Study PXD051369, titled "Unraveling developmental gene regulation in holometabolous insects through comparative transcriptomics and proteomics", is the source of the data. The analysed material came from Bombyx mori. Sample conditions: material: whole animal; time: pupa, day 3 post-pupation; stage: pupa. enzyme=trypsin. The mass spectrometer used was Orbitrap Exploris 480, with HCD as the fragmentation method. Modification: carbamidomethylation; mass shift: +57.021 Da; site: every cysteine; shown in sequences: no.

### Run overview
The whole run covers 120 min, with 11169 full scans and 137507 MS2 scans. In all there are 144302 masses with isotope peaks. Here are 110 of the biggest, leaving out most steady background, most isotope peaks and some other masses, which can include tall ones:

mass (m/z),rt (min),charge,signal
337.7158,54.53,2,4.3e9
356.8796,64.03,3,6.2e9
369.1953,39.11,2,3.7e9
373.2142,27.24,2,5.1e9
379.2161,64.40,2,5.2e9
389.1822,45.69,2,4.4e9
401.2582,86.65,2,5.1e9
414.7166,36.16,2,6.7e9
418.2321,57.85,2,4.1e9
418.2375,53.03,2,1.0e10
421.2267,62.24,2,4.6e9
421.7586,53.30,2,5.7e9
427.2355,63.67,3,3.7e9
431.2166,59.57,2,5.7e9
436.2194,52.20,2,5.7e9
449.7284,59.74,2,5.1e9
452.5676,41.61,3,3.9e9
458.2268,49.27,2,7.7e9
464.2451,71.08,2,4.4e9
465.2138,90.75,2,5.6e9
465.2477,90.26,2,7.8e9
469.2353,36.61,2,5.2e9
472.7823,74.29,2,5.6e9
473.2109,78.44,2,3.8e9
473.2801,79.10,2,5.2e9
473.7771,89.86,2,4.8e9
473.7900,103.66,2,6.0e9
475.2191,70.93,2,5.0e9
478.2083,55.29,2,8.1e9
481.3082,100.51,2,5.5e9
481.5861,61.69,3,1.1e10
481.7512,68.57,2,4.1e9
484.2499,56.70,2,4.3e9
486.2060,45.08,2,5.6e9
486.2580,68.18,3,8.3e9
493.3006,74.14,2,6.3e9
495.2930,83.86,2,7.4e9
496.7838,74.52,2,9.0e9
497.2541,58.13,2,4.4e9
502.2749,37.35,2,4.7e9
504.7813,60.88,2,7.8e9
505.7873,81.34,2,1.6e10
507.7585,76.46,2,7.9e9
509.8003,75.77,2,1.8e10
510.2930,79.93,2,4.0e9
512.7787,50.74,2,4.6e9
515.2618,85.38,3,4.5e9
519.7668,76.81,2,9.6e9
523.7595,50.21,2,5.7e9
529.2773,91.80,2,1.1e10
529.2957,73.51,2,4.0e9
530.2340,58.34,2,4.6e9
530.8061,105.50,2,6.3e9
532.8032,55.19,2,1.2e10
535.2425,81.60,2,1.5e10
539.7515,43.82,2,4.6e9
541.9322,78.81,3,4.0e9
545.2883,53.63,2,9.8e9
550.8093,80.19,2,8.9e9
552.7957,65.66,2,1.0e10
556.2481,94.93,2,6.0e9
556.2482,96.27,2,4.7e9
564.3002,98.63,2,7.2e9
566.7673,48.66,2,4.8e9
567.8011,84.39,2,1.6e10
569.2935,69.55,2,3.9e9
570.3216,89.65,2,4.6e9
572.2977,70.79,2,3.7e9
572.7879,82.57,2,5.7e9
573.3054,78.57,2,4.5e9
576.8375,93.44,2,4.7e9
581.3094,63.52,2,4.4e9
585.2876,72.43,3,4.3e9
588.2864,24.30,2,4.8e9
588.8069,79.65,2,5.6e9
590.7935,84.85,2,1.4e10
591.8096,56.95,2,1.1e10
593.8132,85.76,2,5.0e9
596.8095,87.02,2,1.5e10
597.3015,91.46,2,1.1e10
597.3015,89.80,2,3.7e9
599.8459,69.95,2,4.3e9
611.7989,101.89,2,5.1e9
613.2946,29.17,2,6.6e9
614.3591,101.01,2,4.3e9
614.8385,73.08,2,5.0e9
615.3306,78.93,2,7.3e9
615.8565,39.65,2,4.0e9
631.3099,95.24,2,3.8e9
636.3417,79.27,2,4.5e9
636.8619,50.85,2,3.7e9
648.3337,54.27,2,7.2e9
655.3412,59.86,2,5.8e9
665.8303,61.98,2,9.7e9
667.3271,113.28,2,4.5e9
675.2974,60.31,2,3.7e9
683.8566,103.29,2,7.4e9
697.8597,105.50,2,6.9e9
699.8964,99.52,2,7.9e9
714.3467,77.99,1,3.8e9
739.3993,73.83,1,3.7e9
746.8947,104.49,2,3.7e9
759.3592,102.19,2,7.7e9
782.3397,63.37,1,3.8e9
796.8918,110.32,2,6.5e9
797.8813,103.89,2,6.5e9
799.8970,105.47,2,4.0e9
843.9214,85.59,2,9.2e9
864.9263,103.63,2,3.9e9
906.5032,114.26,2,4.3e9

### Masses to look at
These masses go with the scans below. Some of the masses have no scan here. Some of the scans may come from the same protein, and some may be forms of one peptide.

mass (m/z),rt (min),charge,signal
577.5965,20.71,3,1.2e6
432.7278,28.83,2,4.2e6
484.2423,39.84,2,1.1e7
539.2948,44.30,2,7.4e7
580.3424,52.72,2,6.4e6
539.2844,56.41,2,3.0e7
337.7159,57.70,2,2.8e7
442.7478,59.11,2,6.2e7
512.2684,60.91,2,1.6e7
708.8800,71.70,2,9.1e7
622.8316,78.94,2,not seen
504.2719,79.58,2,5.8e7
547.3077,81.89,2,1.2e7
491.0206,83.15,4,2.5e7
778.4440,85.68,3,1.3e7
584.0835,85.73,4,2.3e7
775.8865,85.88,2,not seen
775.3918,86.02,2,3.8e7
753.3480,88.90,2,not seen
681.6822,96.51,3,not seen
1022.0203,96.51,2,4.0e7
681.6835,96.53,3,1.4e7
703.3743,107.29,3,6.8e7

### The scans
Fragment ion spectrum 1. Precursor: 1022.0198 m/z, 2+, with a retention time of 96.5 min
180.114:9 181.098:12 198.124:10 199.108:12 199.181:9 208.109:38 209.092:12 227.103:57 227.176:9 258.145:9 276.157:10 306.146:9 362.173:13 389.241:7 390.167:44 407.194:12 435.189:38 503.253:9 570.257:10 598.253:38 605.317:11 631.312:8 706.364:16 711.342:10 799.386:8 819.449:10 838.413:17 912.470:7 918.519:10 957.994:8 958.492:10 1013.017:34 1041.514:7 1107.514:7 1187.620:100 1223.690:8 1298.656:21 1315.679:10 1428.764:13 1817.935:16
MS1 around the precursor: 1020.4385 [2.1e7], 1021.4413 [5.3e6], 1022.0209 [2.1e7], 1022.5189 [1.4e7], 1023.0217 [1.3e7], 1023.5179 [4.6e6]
Annotation: y11 = 1187.62, int. PE = 227.10, int. PEY = 390.17, b5-17 = 598.25, b4-17 = 435.19, b2-18 = 208.11, parent-18^2 = 1013.02, y12-17 = 1298.66, b7-18 = 838.41, y16 = 1817.94, y6 = 706.36, y13 = 1428.76, b2-17 = 209.09, int. PE-28 = 199.11, y5 = 605.32, y2 = 276.16, y17^2 isotope = 958.49, a2 = 198.12, y12 = 1315.68, y8 = 918.52, b6-17 = 711.34, y7 = 819.45, y2-18 = 258.15, int. PEYL = 503.25, b3-17 = 306.15, y17^2 = 957.99, int. PEYLQ = 631.31, y3 = 389.24, b10-18 = 1107.51
Interpretation: QPPEYLQPGDVLTSEIEK 99%
Source protein: Fumarylacetoacetate hydrolase isoform B (Q2F600)

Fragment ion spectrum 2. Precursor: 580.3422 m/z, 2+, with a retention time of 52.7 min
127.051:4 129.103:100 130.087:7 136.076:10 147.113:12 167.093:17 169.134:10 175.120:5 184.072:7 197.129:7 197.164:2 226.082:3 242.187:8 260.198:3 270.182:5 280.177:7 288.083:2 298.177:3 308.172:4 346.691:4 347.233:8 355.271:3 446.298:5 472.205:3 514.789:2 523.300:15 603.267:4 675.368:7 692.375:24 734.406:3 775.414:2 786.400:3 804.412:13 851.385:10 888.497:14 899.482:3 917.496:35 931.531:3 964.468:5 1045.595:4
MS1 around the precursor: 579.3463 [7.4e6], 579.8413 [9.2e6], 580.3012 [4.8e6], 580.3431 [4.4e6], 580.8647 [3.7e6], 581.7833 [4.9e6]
Annotation: no ion series assigned
Interpretation: unidentified
Seems to contain ions of: IKLENDVSLK/2 at m/z 579.84, with y1 = 147.11, b2 = 242.19, y2 = 260.20, b3 = 355.27, y4 = 446.30, y6 = 675.37, y7 = 804.41, b8 = 899.48, y8 = 917.50, y9 = 1045.60

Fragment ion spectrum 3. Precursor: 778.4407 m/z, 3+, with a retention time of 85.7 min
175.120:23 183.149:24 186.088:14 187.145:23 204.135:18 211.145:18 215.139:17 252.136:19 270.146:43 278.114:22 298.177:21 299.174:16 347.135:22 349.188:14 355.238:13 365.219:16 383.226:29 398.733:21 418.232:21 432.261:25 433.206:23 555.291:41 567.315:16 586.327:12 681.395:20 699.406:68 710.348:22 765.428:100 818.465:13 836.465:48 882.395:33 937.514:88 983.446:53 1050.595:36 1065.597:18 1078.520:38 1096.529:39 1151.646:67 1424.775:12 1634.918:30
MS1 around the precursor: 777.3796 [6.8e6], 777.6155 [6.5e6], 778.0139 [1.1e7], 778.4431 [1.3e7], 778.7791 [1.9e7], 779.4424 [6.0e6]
Annotation: y7 = 765.43, y9 = 937.51, b7 = 699.41, y11 = 1151.65, y8 = 836.47, int. PAT = 270.15, y5 = 555.29, y10 = 1050.60, y16 = 1634.92, int. IP-28 = 183.15, int. TI-28 = 187.15, y4 = 418.23, int. PLS = 298.18, b8^2 = 398.73, b7-18 = 681.40, int. PAT-18 = 252.14, int. IP = 211.15, b11-18 = 1065.60, int. TI = 215.14, b3-18 = 299.17, y14 = 1424.78, b6 = 586.33
Interpretation: STKPATIPLSSVTLTAPIHGVDK 99%
Source protein: Fumarylacetoacetate hydrolase isoform B (Q2F600)

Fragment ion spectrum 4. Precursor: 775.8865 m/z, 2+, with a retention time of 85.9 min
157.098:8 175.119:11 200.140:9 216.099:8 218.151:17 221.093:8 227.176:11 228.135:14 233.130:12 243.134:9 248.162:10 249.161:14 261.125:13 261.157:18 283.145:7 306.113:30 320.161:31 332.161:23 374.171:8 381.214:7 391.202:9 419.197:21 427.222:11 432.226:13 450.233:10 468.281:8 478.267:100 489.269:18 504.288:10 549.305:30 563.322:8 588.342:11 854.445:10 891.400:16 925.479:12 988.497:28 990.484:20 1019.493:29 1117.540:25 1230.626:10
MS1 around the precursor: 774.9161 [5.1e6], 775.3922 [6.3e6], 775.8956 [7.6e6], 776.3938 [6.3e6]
Annotation: b3 = 320.16, y9 = 988.50, y10 = 1117.54, y4 = 489.27, y2 = 261.16, y5 = 588.34, y11 = 1230.63, b2 = 157.10
Interpretation: VGYLEGDDIVDINK isolated at M+1 90%
Source protein: Fumarylacetoacetate hydrolase isoform B (Q2F600)

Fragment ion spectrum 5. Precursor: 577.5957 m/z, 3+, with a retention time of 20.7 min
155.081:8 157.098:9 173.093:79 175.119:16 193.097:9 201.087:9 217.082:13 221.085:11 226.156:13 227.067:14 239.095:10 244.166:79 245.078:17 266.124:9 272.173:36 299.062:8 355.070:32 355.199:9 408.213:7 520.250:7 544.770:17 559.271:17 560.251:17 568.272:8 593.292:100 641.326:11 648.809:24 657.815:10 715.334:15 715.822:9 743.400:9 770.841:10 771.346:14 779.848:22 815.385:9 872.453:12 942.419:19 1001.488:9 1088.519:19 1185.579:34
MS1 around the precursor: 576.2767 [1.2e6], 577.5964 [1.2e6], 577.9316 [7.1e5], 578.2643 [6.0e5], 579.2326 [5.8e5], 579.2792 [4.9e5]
Annotation: y10^2 = 593.29, b2 = 173.09, y2 = 244.17, y10 = 1185.58, y11-18^2 = 648.81, y13^2 = 779.85, y9 = 1088.52, y9^2 = 544.77, int. ED = 245.08, y12^2 = 715.33, y13-17^2 = 771.35, int. ED-18 = 227.07, int. SE = 217.08, y2-18 = 226.16, y7 = 872.45, y11^2 = 657.82, y13-18^2 = 770.84, y8 = 1001.49, y3-18 = 355.20, int. AE = 201.09, y6 = 743.40, b2-18 = 155.08
Interpretation: TAEDEPSEENKQEPK 99%
Source protein: protein-serine/threonine phosphatase (101741975, A0A8R2ANU5)

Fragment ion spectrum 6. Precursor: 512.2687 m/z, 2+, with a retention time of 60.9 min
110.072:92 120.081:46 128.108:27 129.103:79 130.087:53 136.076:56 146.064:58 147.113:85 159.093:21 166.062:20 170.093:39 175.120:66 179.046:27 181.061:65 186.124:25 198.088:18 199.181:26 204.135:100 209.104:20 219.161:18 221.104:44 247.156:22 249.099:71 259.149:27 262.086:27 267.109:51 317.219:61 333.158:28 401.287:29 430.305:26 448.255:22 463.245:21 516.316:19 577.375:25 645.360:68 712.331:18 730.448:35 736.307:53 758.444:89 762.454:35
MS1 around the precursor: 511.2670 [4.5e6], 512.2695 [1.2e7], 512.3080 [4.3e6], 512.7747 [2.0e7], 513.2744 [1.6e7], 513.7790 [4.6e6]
Annotation: y2 = 204.14, y1 = 147.11, y1-18 = 129.10, y3 = 317.22, y1-17 = 130.09, imm. F = 120.08, y7 = 762.45, int. GQF = 333.16, b2 = 262.09, y4 = 430.31, y5 = 577.38, y2-18 = 186.12, b2-64 = 198.09
Interpretation: NM(ox)GQFLLGK 99%
Source protein: Fumarylacetoacetate hydrolase isoform B (Q2F600)

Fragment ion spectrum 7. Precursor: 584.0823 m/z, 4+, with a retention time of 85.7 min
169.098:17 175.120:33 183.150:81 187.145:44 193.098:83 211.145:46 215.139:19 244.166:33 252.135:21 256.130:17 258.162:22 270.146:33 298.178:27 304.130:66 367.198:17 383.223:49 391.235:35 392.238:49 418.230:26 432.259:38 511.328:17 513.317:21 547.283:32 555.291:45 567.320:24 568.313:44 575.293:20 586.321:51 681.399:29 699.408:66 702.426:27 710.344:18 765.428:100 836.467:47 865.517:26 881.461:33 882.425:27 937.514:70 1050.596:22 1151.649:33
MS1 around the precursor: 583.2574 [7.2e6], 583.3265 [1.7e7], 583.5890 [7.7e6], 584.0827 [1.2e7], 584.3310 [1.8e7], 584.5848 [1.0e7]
The same neutral mass as scan 3, at another charge and at about the same time. The peaks in common include scan 3's b7, y4, y5, y7, y8, y9, y10 and y11.
Annotation: y7 = 765.43, int. IP-28 = 183.15, y9 = 937.51, b7 = 699.41, b6 = 586.32, y8 = 836.47, int. IP = 211.15, y5 = 555.29, int. TI-28 = 187.15, b6-18 = 568.31, int. PAT = 270.15, y11 = 1151.65, b7-18 = 681.40, int. PLS = 298.18, y4 = 418.23, y11-18^2 = 567.32, y10 = 1050.60, int. PAT-18 = 252.14, int. TI = 215.14, int. PA = 169.10
Interpretation: STKPATIPLSSVTLTAPIHGVDK 90%
Source protein: Fumarylacetoacetate hydrolase isoform B (Q2F600)

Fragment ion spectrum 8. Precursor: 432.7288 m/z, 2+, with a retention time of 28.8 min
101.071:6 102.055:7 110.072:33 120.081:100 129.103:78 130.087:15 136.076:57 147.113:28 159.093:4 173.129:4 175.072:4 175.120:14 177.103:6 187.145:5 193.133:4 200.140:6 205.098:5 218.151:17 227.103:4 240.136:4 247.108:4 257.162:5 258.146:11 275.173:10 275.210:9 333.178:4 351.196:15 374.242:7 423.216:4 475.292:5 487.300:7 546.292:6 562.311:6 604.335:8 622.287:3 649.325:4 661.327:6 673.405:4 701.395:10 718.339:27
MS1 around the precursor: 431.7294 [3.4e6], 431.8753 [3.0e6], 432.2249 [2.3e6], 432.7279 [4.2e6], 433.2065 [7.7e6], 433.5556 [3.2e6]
Annotation: y1-18 = 129.10, imm. Y = 136.08, y1 = 147.11, b6 = 718.34, y1-17 = 130.09, y6^2 = 351.20, y2-17 = 258.15, y6 = 701.40, y2 = 275.17, y5 = 604.34, imm. E = 102.06, y3 = 374.24, imm. Q = 101.07, y2-18 = 257.16, y4 = 475.29
Interpretation: YPETVQK 99%
Source protein: AB hydrolase-1 domain-containing protein (100846980, A0A8R2GF26)

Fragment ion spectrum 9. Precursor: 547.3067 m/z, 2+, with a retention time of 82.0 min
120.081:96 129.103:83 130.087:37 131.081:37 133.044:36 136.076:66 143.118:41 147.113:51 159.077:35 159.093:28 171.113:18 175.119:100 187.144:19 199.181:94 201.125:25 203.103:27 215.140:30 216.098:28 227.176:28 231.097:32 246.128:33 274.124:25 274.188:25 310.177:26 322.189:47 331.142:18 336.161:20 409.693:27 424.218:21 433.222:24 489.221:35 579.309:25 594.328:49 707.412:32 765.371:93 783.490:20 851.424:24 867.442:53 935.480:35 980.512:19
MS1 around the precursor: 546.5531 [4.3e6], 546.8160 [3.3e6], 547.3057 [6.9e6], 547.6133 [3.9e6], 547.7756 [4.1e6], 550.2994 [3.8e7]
Annotation: a2 = 199.18, y1-18 = 129.10, imm. Y = 136.08, y7 = 867.44, y1 = 147.11, y5 = 594.33, y1-17 = 130.09, imm. C(cam) = 133.04, y6 = 707.41, b2 = 227.18, y2 = 310.18, y3 = 424.22, int. CIG = 331.14
Interpretation: ILCIGLNYK 99%
Source protein: Fumarylacetoacetate hydrolase isoform B (Q2F600)

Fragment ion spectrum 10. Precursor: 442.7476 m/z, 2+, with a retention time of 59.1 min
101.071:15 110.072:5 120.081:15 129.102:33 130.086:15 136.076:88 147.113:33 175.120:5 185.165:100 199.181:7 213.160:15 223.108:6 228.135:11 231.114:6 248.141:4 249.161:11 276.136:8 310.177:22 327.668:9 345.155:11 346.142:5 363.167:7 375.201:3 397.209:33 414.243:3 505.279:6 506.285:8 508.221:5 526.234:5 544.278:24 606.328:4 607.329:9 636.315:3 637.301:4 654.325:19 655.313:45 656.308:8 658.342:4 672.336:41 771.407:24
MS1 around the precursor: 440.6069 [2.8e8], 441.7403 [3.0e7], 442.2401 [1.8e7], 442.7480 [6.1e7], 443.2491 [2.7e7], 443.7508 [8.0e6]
Annotation: a2 = 185.17, imm. Y = 136.08, y5-17 = 655.31, y5 = 672.34, y3 = 397.21, y1 = 147.11, y1-18 = 129.10, y4 = 544.28, y6 = 771.41, y2 = 310.18, y5-18 = 654.33, imm. F = 120.08, y1-17 = 130.09, imm. Q = 101.07, b2 = 213.16, int. QFS-18 = 345.16, int. VQ = 228.14, y5-18^2 = 327.67, int. QF = 276.14, int. QFS = 363.17, int. QFSY = 526.23, int. QF-28 = 248.14, int. VQF = 375.20
Interpretation: LVQFSYK 99%
Source protein: Fumarylacetoacetate hydrolase isoform B (Q2F600)

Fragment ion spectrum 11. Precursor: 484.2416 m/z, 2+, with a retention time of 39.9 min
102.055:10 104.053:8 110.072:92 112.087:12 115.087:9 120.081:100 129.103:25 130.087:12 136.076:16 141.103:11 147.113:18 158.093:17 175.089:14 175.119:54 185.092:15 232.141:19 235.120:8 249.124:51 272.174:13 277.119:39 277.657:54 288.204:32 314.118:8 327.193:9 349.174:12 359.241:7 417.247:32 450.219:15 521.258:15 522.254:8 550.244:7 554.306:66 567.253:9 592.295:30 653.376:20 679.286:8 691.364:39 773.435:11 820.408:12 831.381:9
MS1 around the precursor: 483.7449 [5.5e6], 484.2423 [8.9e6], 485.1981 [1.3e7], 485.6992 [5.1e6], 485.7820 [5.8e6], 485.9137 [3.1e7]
Annotation: imm. F = 120.08, a2 = 249.12, b2 = 277.12, y7 = 691.36, y6 = 592.30, y1-18 = 129.10, y1 = 147.11, y4 = 450.22, y5 = 521.26, y3 = 349.17, y1-17 = 130.09, y8 = 820.41, imm. E = 102.06
Interpretation: FEVAATSDK 99%
Source protein: Elongator complex protein 2 (A0A8R2LWU2)

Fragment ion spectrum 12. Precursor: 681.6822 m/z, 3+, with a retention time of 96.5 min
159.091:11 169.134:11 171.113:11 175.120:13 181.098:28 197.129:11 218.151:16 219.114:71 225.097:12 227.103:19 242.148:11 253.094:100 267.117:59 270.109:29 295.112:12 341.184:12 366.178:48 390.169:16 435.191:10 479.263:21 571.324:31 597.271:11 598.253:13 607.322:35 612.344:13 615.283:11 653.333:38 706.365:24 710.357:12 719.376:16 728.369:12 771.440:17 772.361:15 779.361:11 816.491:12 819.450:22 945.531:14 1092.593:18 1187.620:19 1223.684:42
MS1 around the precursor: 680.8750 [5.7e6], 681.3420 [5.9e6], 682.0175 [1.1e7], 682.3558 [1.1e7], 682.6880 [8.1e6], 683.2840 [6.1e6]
The same neutral mass as scan 1, in a different charge state and at about the same time. Shared peaks include scan 1's y6, y7 and y11.
Annotation: y6 = 706.37, y7 = 819.45, y11 = 1187.62, b5-17 = 598.25, b6 = 728.37, b6-18 = 710.36, b5-18 = 597.27, b5 = 615.28, b4-17 = 435.19
Interpretation: QPPEYLQPGDVLTSEIEK 90%
Source protein: Fumarylacetoacetate hydrolase isoform B (Q2F600)

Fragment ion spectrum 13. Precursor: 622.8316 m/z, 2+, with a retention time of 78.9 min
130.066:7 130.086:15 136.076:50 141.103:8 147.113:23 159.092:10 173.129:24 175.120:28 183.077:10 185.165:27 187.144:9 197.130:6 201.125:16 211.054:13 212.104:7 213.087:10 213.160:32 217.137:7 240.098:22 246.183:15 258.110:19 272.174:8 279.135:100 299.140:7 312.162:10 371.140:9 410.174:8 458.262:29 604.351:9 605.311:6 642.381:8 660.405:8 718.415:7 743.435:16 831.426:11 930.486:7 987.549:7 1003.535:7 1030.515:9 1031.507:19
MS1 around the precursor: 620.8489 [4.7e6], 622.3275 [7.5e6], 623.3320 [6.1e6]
Annotation: y4 = 458.26, y1 = 147.11, b2-18 = 240.10, b2 = 258.11, y7 = 743.44, y2 = 246.18, y1-17 = 130.09, b3-18 = 371.14, y6 = 642.38, y9 = 987.55
Interpretation: EQMITALPDVK 99%
Source protein: protein-serine/threonine phosphatase (101741975, A0A8R2ANU5)

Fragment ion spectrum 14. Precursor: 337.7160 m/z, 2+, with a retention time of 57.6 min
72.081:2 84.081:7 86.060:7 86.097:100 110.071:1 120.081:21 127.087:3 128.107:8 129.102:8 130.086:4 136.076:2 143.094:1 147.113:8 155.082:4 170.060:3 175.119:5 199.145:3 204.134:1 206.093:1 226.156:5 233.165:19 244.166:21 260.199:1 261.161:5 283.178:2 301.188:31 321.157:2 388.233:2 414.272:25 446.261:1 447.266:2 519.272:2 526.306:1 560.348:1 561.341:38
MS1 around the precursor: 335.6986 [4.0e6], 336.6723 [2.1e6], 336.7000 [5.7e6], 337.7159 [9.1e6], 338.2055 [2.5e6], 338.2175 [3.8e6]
Annotation: imm. L/I = 86.10, y6 = 561.34, int. TKA = 301.19, b4 = 414.27, y1 = 147.11, y1-18 = 129.10, imm. K-17 = 84.08, y1-17 = 130.09, int. TKA-18 = 283.18, y2 = 204.13
Interpretation: ITKAGGK 50%
Source protein: protein-serine/threonine phosphatase (101741975, A0A8R2ANU5), if the peptide is right

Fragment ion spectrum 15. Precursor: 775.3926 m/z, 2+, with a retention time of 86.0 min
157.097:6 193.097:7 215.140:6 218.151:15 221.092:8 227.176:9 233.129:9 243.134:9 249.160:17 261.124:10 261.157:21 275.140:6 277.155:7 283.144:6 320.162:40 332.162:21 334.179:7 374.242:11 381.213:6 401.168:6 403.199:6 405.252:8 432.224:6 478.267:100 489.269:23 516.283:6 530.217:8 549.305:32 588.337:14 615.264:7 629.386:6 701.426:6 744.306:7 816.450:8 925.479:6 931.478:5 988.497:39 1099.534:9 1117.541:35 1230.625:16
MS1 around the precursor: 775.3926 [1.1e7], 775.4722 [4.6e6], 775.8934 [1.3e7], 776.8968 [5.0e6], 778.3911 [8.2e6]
Annotation: b3 = 320.16, y9 = 988.50, y10 = 1117.54, y4 = 489.27, y2 = 261.16, int. YL-28 = 249.16, y11 = 1230.63, y5 = 588.34, y3 = 374.24, int. LE = 243.13, y10-18 = 1099.53, int. GY = 221.09, y7 = 816.45, int. GYL = 334.18, int. GY-28 = 193.10, int. YL = 277.16, int. GDDI = 401.17, b2 = 157.10, int. LE-28 = 215.14, y6 = 701.43, y8 = 931.48
Interpretation: VGYLEGDDIVDINK 99%
Source protein: Fumarylacetoacetate hydrolase isoform B (Q2F600)

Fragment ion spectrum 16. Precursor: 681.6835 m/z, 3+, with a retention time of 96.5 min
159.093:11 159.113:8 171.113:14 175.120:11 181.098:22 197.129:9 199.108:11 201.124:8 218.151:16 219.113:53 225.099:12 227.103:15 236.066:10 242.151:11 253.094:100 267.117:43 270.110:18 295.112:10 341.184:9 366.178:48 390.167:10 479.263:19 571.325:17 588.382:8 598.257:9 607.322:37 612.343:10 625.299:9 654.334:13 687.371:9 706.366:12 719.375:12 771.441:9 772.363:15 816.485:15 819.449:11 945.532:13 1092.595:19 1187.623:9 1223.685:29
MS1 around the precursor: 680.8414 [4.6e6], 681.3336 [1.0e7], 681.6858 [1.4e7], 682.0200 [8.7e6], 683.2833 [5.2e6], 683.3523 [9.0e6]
The same neutral mass as scan 1, in a different charge state and at about the same time. Recurring here: scan 1's y6, y7 and y11.
Annotation: y6 = 706.37, y7 = 819.45, b5-17 = 598.26, y11 = 1187.62
Interpretation: QPPEYLQPGDVLTSEIEK 60%
Source protein: Fumarylacetoacetate hydrolase isoform B (Q2F600), if the peptide is right

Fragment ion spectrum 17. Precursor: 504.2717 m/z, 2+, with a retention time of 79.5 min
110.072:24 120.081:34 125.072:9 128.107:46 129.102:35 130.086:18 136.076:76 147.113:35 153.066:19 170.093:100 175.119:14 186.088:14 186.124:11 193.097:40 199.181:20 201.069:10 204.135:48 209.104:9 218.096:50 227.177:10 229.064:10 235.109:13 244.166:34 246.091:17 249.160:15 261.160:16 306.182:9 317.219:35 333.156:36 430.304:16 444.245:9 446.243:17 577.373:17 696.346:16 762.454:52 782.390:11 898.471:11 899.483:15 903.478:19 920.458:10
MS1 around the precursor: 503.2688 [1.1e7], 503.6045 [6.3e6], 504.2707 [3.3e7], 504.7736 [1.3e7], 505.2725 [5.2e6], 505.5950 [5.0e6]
Compared with scan 6, this peptide measures about 15.99 Da lighter. Recurring here: scan 6's y1, y2, y3, y4, y5 and y7. Shifted by that mass: that scan's b2 to 246.09.
Annotation: y7 = 762.45, a2 = 218.10, y2 = 204.14, int. GQF = 333.16, y1-18 = 129.10, y1 = 147.11, y3 = 317.22, imm. F = 120.08, y1-17 = 130.09, int. GQFL = 446.24, y5 = 577.37, b2 = 246.09, y4 = 430.30, y2-18 = 186.12, b2-17 = 229.06
Interpretation: NMGQFLLGK 99%
Source protein: Fumarylacetoacetate hydrolase isoform B (Q2F600)

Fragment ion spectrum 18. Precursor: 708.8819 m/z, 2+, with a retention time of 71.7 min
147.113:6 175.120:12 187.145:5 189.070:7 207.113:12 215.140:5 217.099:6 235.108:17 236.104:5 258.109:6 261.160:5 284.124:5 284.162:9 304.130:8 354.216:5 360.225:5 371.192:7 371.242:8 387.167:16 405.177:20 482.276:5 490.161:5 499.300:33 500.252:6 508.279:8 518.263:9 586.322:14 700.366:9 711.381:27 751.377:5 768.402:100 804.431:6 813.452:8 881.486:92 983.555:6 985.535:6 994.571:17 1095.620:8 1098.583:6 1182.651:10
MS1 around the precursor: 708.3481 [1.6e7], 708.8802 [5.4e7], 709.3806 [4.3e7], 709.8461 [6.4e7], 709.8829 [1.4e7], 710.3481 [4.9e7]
Annotation: y7 = 768.40, y8 = 881.49, y4 = 499.30, y6 = 711.38, b4-18 = 405.18, y9 = 994.57, b2 = 235.11, y1 = 175.12, a2 = 207.11, y11 = 1182.65, parent-17^2 = 700.37, b5-18 = 518.26, b3-18 = 304.13, y3 = 371.24, y10 = 1095.62, b2-18 = 217.10, y7-17 = 751.38, y3-17 = 354.22, int. TI = 215.14, y4-17 = 482.28, int. TI-28 = 187.15
Interpretation: FSSTIIGPDQPVR 99%
Source protein: Fumarylacetoacetate hydrolase isoform B (Q2F600)

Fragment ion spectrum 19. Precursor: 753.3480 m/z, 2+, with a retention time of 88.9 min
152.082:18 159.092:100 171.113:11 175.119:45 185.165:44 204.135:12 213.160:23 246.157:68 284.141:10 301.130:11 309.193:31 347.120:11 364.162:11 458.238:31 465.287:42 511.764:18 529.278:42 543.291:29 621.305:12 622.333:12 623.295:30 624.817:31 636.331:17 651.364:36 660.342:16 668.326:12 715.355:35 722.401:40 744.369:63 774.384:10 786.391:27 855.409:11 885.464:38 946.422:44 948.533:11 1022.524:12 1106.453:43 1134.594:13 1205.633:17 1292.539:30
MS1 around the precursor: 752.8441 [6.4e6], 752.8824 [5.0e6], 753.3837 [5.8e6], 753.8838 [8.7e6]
Annotation: imm. W = 159.09, y2 = 246.16, y1 = 175.12, a2 = 185.17, y8 = 946.42, y9 = 1106.45, y5 = 529.28, y6 = 715.36, y4 = 458.24, y10 = 1292.54, y7 = 786.39, b2 = 213.16, int. WC = 347.12
Interpretation: IVWCCAWAPDAR isolated at M+1 99%
Source protein: Elongator complex protein 2 (A0A8R2LWU2)

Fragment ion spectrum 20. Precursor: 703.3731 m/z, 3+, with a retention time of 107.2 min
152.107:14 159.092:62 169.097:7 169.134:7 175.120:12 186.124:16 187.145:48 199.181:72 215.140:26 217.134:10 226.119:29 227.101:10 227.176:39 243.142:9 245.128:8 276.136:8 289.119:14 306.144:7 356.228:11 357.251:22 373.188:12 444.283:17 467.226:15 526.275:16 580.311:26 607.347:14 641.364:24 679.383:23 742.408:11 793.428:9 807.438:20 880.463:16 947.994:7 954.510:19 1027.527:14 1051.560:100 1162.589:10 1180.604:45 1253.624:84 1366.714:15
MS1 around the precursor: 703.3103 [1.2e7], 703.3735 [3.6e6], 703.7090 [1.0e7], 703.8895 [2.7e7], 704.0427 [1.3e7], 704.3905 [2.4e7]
Annotation: no ion series assigned
Interpretation: no reliable match

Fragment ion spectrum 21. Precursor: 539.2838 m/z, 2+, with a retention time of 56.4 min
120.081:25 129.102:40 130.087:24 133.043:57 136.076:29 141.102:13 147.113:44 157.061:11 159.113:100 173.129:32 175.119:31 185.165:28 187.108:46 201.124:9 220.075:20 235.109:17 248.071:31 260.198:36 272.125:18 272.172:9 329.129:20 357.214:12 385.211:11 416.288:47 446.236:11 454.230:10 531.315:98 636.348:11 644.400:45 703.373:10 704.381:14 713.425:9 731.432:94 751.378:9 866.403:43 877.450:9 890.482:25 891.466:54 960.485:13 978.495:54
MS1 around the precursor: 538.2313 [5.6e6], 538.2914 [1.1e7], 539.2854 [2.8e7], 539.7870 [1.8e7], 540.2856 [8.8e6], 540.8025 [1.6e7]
Annotation: a2 = 159.11, y5 = 531.32, y7 = 731.43, imm. C(cam) = 133.04, y9 = 978.50, y8 = 891.47, y4 = 416.29, b2 = 187.11, y6 = 644.40, y1 = 147.11, y1-18 = 129.10, y2 = 260.20, int. SL-28 = 173.13, int. SC = 248.07, y1-17 = 130.09, b3-18 = 329.13, int. SC-28 = 220.08, int. N(deam)GV = 272.13, y9-18 = 960.49, y7-18^2 = 357.21, int. LN(deam)GV = 385.21, y8^2 = 446.24, int. SL = 201.12, y7-18 = 713.43
Interpretation: VSCSLN(deam)GVLK 99%
Source protein: Fumarylacetoacetate hydrolase isoform B (Q2F600)

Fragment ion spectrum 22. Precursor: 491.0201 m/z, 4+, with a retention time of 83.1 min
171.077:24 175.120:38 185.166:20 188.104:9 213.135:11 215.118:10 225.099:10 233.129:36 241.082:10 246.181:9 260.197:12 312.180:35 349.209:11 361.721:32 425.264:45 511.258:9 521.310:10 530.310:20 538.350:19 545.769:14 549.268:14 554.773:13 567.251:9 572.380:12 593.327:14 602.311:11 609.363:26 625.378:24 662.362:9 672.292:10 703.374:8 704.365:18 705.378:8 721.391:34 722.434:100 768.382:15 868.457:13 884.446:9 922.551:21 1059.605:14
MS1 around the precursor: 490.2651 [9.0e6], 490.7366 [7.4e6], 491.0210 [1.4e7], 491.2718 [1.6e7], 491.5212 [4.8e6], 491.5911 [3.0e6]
Annotation: y6 = 722.43, y3 = 425.26, y1 = 175.12, y2 = 312.18, y6^2 = 361.72, y5 = 625.38, y8 = 922.55, y9^2 = 530.31, y4 = 538.35, y9 = 1059.61, b11-18^2 = 554.77, y3^2 = 213.14, int. HS = 225.10, b7-18 = 672.29, b9-18 = 884.45, b10-18^2 = 511.26, a2 = 188.10
Interpretation: QSSSTAQLVHSIPSLLHR 90%
Source protein: Fumarylacetoacetate hydrolase isoform B (Q2F600)

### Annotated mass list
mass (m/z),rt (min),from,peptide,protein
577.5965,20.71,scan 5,TAEDEPSEENKQEPK,protein-serine/threonine phosphatase (A0A8R2ANU5)
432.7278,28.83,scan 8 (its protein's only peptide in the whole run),YPETVQK,AB hydrolase-1 domain-containing protein (A0A8R2GF26) (rests on one peptide)
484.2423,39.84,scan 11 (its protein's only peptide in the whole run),FEVAATSDK,Elongator complex protein 2 (A0A8R2LWU2) (rests on one peptide)
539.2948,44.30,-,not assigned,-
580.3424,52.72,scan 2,not assigned,-
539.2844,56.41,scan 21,VSCSLN(deam)GVLK,Fumarylacetoacetate hydrolase isoform B (Q2F600)
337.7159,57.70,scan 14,ITKAGGK (uncertain),"protein-serine/threonine phosphatase (A0A8R2ANU5), if the peptide is right"
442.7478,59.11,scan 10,LVQFSYK,Fumarylacetoacetate hydrolase isoform B (Q2F600)
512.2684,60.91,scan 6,NM(ox)GQFLLGK,Fumarylacetoacetate hydrolase isoform B (Q2F600)
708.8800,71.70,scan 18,FSSTIIGPDQPVR,Fumarylacetoacetate hydrolase isoform B (Q2F600)
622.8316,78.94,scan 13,EQMITALPDVK,protein-serine/threonine phosphatase (A0A8R2ANU5)
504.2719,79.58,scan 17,NMGQFLLGK,Fumarylacetoacetate hydrolase isoform B (Q2F600)
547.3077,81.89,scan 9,ILCIGLNYK,Fumarylacetoacetate hydrolase isoform B (Q2F600)
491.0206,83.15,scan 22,QSSSTAQLVHSIPSLLHR,Fumarylacetoacetate hydrolase isoform B (Q2F600)
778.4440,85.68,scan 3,STKPATIPLSSVTLTAPIHGVDK,Fumarylacetoacetate hydrolase isoform B (Q2F600)
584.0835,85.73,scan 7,STKPATIPLSSVTLTAPIHGVDK,Fumarylacetoacetate hydrolase isoform B (Q2F600)
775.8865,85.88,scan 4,VGYLEGDDIVDINK isolated at M+1,Fumarylacetoacetate hydrolase isoform B (Q2F600)
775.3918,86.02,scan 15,VGYLEGDDIVDINK,Fumarylacetoacetate hydrolase isoform B (Q2F600)
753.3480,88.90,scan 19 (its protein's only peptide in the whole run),IVWCCAWAPDAR isolated at M+1,Elongator complex protein 2 (A0A8R2LWU2) (rests on one peptide)
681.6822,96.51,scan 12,QPPEYLQPGDVLTSEIEK,Fumarylacetoacetate hydrolase isoform B (Q2F600)
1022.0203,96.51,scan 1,QPPEYLQPGDVLTSEIEK,Fumarylacetoacetate hydrolase isoform B (Q2F600)
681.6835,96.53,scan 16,QPPEYLQPGDVLTSEIEK (uncertain),"Fumarylacetoacetate hydrolase isoform B (Q2F600), if the peptide is right"
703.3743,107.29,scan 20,not assigned,-

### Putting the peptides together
- Scans 1, 3, 4, 6, 7, 9, 10, 12, 15, 17, 18, 21 and 22: 9 peptides of Fumarylacetoacetate hydrolase isoform B (Q2F600). These scans cover residues 45-51, 59-72, 98-129, 149-161, 245-253, 279-306 and 332-349 of its 360 residues. Scan 16 may belong here too.
- Scans 5 and 13: 2 peptides of protein-serine/threonine phosphatase (101741975, A0A8R2ANU5). These scans cover residues 535-545 and 642-656 of its 673 residues. Scan 14 may belong here too.
- Scans 11 and 19: 2 peptides of Elongator complex protein 2 (A0A8R2LWU2). These scans cover residues 622-630 and 638-649 of its 772 residues.